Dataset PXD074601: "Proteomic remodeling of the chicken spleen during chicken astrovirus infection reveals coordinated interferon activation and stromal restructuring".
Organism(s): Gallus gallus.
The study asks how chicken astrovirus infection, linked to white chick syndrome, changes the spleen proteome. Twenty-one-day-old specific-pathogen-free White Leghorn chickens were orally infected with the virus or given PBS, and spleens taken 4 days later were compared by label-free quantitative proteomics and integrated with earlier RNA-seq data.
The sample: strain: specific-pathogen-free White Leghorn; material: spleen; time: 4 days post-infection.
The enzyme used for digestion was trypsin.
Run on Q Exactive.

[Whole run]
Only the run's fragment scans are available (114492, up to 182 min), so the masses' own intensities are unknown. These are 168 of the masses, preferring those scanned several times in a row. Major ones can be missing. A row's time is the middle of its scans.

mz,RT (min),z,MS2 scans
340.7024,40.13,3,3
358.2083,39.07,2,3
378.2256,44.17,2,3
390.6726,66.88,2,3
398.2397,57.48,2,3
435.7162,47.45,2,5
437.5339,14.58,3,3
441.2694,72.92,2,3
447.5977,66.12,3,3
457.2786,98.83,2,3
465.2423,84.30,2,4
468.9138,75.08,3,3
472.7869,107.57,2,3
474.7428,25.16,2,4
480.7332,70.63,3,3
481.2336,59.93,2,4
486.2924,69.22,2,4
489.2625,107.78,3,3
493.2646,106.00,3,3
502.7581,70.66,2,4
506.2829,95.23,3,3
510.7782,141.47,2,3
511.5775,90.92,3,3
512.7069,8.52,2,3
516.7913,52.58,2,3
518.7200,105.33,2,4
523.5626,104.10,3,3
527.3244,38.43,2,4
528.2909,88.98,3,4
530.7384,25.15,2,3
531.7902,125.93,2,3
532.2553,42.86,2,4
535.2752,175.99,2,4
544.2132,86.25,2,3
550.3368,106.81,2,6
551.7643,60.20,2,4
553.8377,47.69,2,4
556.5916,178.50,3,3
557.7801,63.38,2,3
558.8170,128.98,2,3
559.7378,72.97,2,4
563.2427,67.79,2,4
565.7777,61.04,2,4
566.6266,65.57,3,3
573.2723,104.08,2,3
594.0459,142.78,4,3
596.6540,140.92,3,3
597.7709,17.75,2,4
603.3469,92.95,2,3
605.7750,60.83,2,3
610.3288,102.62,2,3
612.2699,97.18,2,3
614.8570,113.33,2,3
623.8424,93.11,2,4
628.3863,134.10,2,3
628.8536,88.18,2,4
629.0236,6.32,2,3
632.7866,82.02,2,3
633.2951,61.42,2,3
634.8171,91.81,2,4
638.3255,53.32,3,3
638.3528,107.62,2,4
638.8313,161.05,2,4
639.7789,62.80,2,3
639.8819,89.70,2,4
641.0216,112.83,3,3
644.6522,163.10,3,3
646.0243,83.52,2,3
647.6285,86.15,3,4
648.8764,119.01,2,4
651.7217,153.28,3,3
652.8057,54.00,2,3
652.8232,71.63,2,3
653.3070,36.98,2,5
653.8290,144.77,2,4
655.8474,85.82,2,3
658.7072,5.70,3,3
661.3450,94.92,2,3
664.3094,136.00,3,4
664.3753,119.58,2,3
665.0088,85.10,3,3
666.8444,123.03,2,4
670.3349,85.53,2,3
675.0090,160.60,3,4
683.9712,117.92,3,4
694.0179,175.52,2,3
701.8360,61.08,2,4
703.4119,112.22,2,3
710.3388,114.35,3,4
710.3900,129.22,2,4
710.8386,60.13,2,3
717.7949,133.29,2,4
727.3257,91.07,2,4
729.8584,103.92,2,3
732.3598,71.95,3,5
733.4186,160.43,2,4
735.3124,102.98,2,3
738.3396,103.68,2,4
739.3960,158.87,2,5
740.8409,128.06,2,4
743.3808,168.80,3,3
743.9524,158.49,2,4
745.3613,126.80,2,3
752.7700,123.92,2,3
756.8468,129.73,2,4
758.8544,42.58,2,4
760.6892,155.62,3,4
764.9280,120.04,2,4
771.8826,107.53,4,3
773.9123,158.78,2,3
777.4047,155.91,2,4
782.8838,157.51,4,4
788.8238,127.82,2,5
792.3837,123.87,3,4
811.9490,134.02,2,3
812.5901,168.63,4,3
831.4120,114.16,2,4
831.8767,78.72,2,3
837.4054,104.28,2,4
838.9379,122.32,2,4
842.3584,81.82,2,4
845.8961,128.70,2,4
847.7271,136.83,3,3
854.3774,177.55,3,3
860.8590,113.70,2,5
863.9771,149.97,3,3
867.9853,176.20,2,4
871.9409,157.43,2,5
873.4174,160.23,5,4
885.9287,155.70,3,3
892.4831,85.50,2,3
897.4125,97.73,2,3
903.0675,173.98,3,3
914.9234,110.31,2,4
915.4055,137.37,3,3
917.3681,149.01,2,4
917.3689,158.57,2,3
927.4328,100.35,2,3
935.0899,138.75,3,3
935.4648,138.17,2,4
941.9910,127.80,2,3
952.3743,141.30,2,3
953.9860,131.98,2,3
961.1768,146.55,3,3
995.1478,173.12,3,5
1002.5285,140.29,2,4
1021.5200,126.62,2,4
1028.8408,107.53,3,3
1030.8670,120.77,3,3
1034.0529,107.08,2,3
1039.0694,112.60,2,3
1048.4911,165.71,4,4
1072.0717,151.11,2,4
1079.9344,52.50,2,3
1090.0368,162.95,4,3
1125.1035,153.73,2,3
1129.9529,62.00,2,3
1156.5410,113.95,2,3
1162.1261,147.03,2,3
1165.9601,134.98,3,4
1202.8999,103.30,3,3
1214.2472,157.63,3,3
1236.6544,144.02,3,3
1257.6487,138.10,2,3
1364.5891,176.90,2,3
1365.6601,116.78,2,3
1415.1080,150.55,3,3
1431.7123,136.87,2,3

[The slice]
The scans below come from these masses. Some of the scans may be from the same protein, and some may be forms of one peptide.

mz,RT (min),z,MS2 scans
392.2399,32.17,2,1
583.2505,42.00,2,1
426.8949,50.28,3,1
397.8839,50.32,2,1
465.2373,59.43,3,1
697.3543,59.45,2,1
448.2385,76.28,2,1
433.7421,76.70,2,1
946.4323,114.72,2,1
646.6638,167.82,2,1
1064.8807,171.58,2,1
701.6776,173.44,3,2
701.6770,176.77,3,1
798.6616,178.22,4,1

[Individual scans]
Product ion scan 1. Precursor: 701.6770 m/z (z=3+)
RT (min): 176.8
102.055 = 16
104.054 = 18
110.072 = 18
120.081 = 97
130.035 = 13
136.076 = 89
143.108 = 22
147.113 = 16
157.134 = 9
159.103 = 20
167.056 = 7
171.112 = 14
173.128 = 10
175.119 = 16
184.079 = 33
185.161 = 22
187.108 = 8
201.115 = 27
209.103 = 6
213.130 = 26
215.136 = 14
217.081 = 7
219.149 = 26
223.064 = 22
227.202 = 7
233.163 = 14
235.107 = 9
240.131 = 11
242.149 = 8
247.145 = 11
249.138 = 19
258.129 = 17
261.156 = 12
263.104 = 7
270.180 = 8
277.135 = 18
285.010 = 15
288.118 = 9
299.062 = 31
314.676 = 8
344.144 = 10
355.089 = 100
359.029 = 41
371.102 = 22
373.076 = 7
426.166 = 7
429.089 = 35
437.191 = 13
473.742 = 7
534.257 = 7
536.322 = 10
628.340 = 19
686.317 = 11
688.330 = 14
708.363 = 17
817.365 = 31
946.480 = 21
Possible identities:
1) LGLSVFDYFDTHGDFTLR 0.90
Annotated peaks:
- 120.081: imm F
- 136.076: imm Y
- 817.365: y13^2
- 946.480: y8
- 110.072: imm H
- 708.363: y6
- 175.119: y1
- 171.112: b2
- 686.317: y11^2
- 536.322: y4
- 426.166: internal-FDY
- 473.742: y8^2

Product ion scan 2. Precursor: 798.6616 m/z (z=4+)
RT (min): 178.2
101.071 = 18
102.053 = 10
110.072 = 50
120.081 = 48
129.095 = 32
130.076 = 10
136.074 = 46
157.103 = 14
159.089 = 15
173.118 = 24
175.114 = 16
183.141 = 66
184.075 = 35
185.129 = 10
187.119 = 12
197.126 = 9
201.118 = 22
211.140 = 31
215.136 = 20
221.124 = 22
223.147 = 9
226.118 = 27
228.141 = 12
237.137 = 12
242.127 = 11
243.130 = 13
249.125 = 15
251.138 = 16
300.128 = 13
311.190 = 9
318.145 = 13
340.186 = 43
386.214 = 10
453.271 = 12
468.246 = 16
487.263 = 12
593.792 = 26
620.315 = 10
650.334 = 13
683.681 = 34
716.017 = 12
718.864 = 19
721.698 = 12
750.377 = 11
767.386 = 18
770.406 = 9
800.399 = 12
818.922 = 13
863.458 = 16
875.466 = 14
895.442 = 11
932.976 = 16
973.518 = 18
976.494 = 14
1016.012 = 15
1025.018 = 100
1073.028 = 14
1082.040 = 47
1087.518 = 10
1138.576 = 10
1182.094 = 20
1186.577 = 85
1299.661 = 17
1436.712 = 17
Possible identities:
1) GAPIEITFSINPSDLTVHLPGHQFSFPNR 0.99
Annotated peaks:
- 1025.018: y18^2
- 1186.577: y10
- 110.072: imm H
- 120.081: imm F
- 1082.040: y19^2
- 340.186: internal-PIE
- 683.681: y18^3
- 226.118: b3
- 593.792: y10^2
- 1182.094: y21^2
- 718.864: y12^2
- 767.386: y6
- 101.071: a2
- 1299.661: y11
- 1436.712: y12
- 468.246: b5
- 932.976: y16^2
- 249.125: internal-TF
- 1016.012: y18-H2O^2
- 875.466: y15^2
- 976.494: y17^2
- 1073.028: y19-H2O^2
- 818.922: y14^2
- 650.334: y11^2
- 237.137: internal-VH
- 721.698: y19^3
- 453.271: internal-PIEI
- 895.442: y7
- 386.214: y3
- 1138.576: y20^2
- 620.315: y5

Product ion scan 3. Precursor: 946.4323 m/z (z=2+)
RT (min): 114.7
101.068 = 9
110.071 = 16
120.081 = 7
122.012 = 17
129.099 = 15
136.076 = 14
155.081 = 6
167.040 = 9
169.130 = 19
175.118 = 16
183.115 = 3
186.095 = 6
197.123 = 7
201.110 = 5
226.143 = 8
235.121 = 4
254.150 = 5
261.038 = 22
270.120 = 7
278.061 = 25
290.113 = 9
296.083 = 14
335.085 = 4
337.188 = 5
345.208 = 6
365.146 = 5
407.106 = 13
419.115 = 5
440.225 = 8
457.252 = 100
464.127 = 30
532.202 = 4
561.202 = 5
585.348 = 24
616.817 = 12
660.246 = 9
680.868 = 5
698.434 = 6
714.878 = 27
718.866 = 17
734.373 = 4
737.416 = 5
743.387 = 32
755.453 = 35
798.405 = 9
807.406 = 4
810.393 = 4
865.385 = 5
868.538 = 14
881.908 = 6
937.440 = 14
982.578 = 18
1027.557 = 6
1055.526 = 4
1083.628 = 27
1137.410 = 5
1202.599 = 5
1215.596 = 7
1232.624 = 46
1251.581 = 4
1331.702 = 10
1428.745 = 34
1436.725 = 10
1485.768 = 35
Possible identities:
1) [+42.0106]-SC[+45.9877]QGPVC[+45.9877]TNLGLKPGQR 0.99
Annotated peaks:
- 457.252: y4
- 1232.624: y11
- 755.453: y7
- 1485.768: y14
- 1428.745: y13
- 743.387: y14^2
- 464.127: b4
- 714.878: y13^2
- 1083.628: y10
- 278.061: internal-C[+45.9877]Q
- 585.348: y5
- 261.038: b2-H2O
- 982.578: y9
- 175.118: y1
- 937.440: p-H2O^2
- 868.538: y8
- 407.106: b3
- 616.817: y11^2
- 1331.702: y12
- 660.246: b6
- 798.405: y15-H2O^2
- 440.225: y4-NH3
- 1215.596: y11-NH3
- 881.908: y16^2
- 155.081: internal-GP
- 698.434: y6
- 1137.410: b10
- 254.150: internal-GPV
- 335.085: internal-C[+45.9877]QG

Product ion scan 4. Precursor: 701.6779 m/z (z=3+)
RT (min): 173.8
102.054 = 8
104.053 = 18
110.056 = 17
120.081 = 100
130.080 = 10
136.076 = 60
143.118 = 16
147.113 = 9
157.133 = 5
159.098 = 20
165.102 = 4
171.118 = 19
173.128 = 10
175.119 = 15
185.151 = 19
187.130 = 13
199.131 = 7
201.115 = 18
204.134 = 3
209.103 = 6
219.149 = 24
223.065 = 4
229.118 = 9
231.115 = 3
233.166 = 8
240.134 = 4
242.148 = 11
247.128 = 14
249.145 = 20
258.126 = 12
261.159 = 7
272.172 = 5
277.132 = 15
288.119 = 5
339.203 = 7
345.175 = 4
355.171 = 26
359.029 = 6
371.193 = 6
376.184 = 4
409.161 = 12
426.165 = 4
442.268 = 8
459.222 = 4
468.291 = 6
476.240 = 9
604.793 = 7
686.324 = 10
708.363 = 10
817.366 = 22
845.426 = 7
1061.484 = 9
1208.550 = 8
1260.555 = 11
Same precursor as scan 1, but 3 min earlier. Shared peaks include that scan's y1, y6, y11^2 and y13^2.
Possible identities:
1) LGLSVFDYFDTHGDFTLR 0.90
Annotated peaks:
- 120.081: imm F
- 136.076: imm Y
- 817.366: y13^2
- 143.118: a2
- 175.119: y1
- 686.324: y11^2
- 708.363: y6
- 1061.484: y9
- 1208.550: y10
- 845.426: y7
- 604.793: y10^2
- 426.165: internal-FDY

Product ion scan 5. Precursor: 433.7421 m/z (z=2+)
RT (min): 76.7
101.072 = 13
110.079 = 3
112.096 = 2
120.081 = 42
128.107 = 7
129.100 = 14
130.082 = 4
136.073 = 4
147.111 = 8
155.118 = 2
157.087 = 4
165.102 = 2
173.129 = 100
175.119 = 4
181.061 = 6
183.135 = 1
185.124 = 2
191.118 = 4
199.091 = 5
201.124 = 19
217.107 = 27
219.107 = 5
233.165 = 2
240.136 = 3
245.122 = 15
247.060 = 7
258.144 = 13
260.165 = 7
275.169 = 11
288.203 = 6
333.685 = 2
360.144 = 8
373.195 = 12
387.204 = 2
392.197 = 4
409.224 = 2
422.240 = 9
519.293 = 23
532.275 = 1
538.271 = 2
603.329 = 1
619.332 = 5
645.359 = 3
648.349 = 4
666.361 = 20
Possible identities:
1) TVFPFQK 0.98
Annotated peaks:
- 173.129: a2
- 120.081: imm F
- 519.293: y4
- 666.361: y5
- 201.124: b2
- 101.072: imm Q
- 258.144: y2-NH3
- 275.169: y2
- 422.240: y3
- 147.111: y1
- 392.197: internal-FPF
- 333.685: y5^2

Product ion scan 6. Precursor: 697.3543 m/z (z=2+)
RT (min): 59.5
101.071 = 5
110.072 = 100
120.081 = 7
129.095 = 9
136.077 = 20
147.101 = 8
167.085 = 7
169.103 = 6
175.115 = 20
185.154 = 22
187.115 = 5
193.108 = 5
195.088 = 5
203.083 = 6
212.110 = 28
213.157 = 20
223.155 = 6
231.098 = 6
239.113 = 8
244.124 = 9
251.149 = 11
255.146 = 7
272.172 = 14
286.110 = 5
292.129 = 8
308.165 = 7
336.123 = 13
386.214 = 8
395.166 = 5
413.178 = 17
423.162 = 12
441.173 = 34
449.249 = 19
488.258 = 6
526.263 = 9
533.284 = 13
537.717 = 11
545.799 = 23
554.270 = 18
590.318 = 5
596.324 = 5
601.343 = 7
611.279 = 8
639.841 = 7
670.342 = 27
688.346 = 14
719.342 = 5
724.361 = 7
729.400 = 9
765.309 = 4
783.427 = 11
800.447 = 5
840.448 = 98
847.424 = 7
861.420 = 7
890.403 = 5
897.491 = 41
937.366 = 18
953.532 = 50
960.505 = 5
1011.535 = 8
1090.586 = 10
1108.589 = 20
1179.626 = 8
Possible identities:
1) DSTHLGLHFNPR 0.99
Annotated peaks:
- 110.072: imm H
- 840.448: y7
- 953.532: y8
- 441.173: b4
- 670.342: y5
- 545.799: y9^2
- 413.178: a4
- 272.172: y2
- 688.346: p-H2O^2
- 533.284: y4
- 423.162: b4-H2O
- 783.427: y6
- 251.149: internal-HL
- 1090.586: y9
- 611.279: b6
- 386.214: y3
- 239.113: internal-TH
- 255.146: y2-NH3
- 639.841: y11^2
- 861.420: b8
- 724.361: b7
- 120.081: imm F
- 223.155: internal-HL-CO
- 596.324: y10^2

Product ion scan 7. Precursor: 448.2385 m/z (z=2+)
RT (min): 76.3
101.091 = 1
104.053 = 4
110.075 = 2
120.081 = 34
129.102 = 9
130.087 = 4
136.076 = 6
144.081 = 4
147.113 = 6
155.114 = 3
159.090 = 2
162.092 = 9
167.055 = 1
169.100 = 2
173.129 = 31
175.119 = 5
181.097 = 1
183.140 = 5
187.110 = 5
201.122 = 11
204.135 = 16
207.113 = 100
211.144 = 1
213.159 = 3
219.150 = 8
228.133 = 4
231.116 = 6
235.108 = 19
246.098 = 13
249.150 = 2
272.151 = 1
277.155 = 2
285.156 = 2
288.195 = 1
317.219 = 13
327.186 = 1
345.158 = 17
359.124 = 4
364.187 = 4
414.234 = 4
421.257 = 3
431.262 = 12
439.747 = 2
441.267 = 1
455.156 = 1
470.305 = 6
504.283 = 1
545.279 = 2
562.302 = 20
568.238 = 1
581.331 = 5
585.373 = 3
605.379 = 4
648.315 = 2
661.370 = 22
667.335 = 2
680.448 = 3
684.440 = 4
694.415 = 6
Possible identities:
1) SFVMNLGK 0.99
Annotated peaks:
- 207.113: a2
- 120.081: imm F
- 661.370: y6
- 562.302: y5
- 235.108: b2
- 345.158: internal-VMN
- 204.135: y2
- 317.219: y3
- 431.262: y4
- 129.102: y1-H2O
- 147.113: y1
- 231.116: internal-VM
- 187.110: y2-NH3
- 104.053: imm M
- 414.234: y4-NH3
- 130.087: y1-NH3
- 228.133: internal-NL
- 285.156: internal-NLG
- 545.279: y5-NH3

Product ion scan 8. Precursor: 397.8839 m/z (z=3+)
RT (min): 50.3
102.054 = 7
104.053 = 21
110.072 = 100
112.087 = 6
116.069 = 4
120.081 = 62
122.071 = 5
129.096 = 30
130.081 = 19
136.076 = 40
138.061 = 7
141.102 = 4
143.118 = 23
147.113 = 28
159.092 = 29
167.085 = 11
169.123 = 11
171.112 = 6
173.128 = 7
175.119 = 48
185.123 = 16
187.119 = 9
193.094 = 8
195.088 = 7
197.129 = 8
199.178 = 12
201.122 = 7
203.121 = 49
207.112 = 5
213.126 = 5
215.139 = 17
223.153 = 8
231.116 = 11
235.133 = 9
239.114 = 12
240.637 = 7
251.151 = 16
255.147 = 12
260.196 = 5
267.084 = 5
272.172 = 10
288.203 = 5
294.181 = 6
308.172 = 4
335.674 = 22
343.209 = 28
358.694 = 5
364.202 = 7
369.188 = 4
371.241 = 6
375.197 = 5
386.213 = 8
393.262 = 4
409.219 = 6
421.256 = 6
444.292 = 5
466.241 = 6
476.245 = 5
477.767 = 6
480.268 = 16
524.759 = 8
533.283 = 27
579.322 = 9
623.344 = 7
Compared with scan 6, this peptide measures about 202.06 Da lighter. The peaks in common include scan 6's y2, y3 and y4. Moved by the same mass: scan 6's b4 to 239.114 (b2 here), b6 to 409.219 (b4 here).
Possible identities:
1) THLGLHFNPR 0.99
Annotated peaks:
- 110.072: imm H
- 120.081: imm F
- 175.119: y1
- 533.283: y4
- 335.674: y5^2
- 255.147: y2-NH3
- 239.114: b2
- 272.172: y2
- 386.213: y3
- 364.202: y9^3
- 112.087: imm R-NH3
- 421.256: internal-HLGL
- 409.219: b4
- 308.172: internal-HLG
- 369.188: y3-NH3

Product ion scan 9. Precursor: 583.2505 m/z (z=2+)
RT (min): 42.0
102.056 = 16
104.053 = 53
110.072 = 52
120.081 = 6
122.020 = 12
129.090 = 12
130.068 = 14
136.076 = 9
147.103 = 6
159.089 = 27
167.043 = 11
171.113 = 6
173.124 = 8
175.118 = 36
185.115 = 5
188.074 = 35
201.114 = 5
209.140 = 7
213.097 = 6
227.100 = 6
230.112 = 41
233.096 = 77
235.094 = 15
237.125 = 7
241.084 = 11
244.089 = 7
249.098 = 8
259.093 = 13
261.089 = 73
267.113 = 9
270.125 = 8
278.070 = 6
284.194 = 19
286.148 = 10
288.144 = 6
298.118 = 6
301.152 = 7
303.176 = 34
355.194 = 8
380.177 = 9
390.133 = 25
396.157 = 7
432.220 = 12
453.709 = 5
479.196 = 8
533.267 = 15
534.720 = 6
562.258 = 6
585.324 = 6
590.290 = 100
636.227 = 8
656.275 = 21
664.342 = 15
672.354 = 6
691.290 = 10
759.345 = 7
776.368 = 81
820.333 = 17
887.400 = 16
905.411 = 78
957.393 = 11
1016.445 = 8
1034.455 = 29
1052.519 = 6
Possible identities:
1) MEEWGTEQR 0.99
Annotated peaks:
- 590.290: y5
- 776.368: y6
- 905.411: y7
- 233.096: a2
- 261.089: b2
- 104.053: imm M
- 175.118: y1
- 303.176: y2
- 1034.455: y8
- 159.089: imm W
- 390.133: b3
- 102.056: imm E
- 887.400: y7-H2O
- 533.267: y4
- 259.093: internal-EE
- 432.220: y3
- 241.084: internal-EE-H2O
- 286.148: y2-NH3
- 380.177: y6-NH3^2
- 1016.445: y8-H2O
- 759.345: y6-NH3

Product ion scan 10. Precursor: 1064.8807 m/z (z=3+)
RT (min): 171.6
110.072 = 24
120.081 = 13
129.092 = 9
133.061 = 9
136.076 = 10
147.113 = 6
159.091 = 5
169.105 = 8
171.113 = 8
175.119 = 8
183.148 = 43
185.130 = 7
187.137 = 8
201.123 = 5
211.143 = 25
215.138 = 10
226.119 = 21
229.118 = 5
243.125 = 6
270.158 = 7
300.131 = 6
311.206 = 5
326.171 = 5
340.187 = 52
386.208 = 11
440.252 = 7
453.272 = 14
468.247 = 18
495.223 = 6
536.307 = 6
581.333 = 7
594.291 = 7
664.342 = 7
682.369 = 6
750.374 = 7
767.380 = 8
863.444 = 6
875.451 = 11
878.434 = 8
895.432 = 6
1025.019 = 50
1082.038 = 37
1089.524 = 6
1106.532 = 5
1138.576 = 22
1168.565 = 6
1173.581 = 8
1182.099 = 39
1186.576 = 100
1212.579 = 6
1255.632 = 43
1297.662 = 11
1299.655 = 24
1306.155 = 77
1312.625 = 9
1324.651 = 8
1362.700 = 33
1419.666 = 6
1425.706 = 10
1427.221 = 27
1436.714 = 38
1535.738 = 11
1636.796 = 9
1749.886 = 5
Possible identities:
1) GAPIEITFSINPSDLTVHLPGHQFSFPNR selected as M+1 0.99
Annotated peaks:
- 1186.576: y10
- 1306.155: y23^2
- 340.187: internal-PIE
- 1025.019: y18^2
- 183.148: internal-PI-CO
- 1255.632: y22^2
- 1182.099: y21^2
- 1436.714: y12
- 1082.038: y19^2
- 1362.700: y24^2
- 1427.221: y25^2
- 211.143: internal-PI
- 1299.655: y11
- 110.072: imm H
- 1138.576: y20^2
- 226.119: b3
- 468.247: b5
- 453.272: internal-PIEI
- 120.081: imm F
- 386.208: y3
- 875.451: y15^2
- 1425.706: b14-NH3
- 215.138: internal-IT
- 175.119: y1
- 1173.581: y21-NH3^2
- 767.380: y6
- 440.252: a5
- 581.333: b6
- 1089.524: y9
- 682.369: b7
- 895.432: y7
- 1168.565: y10-H2O
- 201.123: internal-SI
- 229.118: internal-DL

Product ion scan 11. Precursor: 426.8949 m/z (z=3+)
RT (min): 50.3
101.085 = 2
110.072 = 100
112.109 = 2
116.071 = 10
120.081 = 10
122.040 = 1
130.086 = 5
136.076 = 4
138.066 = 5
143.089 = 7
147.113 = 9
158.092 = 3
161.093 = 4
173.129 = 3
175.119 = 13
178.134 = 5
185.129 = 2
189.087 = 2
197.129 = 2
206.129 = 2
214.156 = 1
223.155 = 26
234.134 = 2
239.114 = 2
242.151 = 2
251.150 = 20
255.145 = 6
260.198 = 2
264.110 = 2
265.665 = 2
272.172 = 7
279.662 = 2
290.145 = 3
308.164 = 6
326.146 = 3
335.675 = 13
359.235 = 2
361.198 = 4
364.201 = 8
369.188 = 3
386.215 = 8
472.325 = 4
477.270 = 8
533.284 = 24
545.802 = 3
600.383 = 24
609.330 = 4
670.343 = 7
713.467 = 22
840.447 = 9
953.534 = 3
Against scan 8, the neutral mass is about 87.03 Da heavier. The peaks in common include that scan's y1, y2, y3, y4, y5^2 and y9^3. Moved by the same mass: scan 8's b2 to 326.146 (b3 here).
Possible identities:
1) STHLGLHFNPR 0.99
Annotated peaks:
- 110.072: imm H
- 223.155: internal-HL-CO
- 533.284: y4
- 251.150: internal-HL
- 335.675: y5^2
- 175.119: y1
- 120.081: imm F
- 840.447: y7
- 364.201: y9^3
- 477.270: y8^2
- 386.215: y3
- 272.172: y2
- 670.343: y5
- 255.145: y2-NH3
- 161.093: a2
- 609.330: b6
- 953.534: y8
- 369.188: y3-NH3
- 326.146: b3
- 158.092: y1-NH3
- 545.802: y9^2
- 239.114: internal-TH
- 189.087: b2

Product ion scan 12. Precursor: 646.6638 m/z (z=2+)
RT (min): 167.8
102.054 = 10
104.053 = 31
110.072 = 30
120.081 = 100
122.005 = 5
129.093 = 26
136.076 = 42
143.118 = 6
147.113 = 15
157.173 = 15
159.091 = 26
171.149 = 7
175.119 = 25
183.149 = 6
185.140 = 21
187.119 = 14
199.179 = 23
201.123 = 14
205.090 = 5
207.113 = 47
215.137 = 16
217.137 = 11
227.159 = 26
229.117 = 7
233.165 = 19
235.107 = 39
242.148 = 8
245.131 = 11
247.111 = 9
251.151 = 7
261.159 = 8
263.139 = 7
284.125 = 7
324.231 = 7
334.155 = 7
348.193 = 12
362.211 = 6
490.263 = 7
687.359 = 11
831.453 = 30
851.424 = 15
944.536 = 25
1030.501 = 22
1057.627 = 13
Possible identities: no confident match

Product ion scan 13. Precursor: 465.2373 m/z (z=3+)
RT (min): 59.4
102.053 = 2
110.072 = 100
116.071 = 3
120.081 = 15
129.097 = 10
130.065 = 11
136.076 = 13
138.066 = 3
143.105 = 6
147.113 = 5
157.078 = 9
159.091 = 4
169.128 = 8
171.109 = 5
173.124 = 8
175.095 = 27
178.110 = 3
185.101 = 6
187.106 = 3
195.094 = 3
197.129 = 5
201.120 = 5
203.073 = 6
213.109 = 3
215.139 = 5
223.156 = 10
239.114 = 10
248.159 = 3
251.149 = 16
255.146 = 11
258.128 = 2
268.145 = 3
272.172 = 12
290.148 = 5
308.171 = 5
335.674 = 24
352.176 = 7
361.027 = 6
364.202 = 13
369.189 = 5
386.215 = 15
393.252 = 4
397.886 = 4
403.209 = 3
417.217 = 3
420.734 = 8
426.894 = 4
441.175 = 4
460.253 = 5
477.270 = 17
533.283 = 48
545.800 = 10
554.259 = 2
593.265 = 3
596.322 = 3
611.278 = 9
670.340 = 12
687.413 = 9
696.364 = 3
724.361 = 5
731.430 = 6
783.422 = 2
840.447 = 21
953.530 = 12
Same neutral mass as scan 6, at another charge and at about the same time. Shared peaks include scan 6's y3, y4, y5, y6, y7, y8, y9^2 and y10^2.
Possible identities:
1) DSTHLGLHFNPR 0.99
Annotated peaks:
- 110.072: imm H
- 533.283: y4
- 335.674: y5^2
- 840.447: y7
- 477.270: y8^2
- 251.149: internal-HL
- 120.081: imm F
- 386.215: y3
- 364.202: y9^3
- 272.172: y2
- 670.340: y5
- 953.530: y8
- 255.146: y2-NH3
- 545.800: y9^2
- 239.114: internal-TH
- 223.156: internal-HL-CO
- 611.278: b6
- 185.101: y3-NH3^2
- 724.361: b7
- 308.171: internal-HLG
- 369.189: y3-NH3
- 426.894: y11^3
- 397.886: y10^3
- 441.175: b4
- 696.364: a7
- 596.322: y10^2
- 593.265: b6-H2O
- 783.422: y6
- 554.259: b5

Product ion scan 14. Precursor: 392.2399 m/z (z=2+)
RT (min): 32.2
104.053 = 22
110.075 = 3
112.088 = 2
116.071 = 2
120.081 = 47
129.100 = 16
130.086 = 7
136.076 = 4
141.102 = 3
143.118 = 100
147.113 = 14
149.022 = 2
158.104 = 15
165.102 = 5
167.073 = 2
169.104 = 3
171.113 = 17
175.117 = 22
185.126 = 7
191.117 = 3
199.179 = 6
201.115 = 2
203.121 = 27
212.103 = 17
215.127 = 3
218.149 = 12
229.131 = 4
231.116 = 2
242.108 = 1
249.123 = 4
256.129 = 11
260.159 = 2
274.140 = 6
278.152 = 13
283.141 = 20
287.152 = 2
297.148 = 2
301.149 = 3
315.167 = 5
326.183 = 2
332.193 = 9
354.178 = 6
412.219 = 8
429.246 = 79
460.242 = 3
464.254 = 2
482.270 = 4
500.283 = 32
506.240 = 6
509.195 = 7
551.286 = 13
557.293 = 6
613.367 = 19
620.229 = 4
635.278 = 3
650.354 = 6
Possible identities:
1) GIIAPNAK 0.99
Annotated peaks:
- 143.118: a2
- 429.246: y4
- 500.283: y5
- 283.141: internal-APN
- 613.367: y6
- 212.103: internal-PN
- 171.113: b2
- 147.113: y1
- 218.149: y2
- 332.193: y3
- 412.219: y4-NH3
- 130.086: y1-NH3
- 354.178: internal-APNA
- 315.167: y3-NH3
- 215.127: y4^2

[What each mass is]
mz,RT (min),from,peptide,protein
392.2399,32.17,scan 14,GIIAPNAK,CG-1B
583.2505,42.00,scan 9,MEEWGTEQR,CG-1B
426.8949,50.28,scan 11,STHLGLHFNPR,CG-1B
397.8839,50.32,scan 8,THLGLHFNPR,CG-1B
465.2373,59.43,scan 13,DSTHLGLHFNPR,CG-1B
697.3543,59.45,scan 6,DSTHLGLHFNPR,CG-1B
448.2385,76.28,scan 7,SFVMNLGK,CG-1B
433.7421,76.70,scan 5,TVFPFQK,CG-1B
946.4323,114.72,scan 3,[+42.0106]-SC[+45.9877]QGPVC[+45.9877]TNLGLKPGQR,CG-1B
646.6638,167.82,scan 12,not assigned,-
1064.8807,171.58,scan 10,GAPIEITFSINPSDLTVHLPGHQFSFPNR selected as M+1,CG-1B
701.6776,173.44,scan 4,LGLSVFDYFDTHGDFTLR,CG-1B
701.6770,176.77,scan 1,LGLSVFDYFDTHGDFTLR,CG-1B
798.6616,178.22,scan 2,GAPIEITFSINPSDLTVHLPGHQFSFPNR,CG-1B

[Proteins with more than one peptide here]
- Scans 1, 2, 3, 4, 5, 6, 7, 8, 9, 10, 11, 13 and 14: 10 peptides of Beta-galactoside-binding lectin (CG-1B, P07583). These scans cover residues 2-18, 23-50, 67-75 and 77-130 of its 135 residues.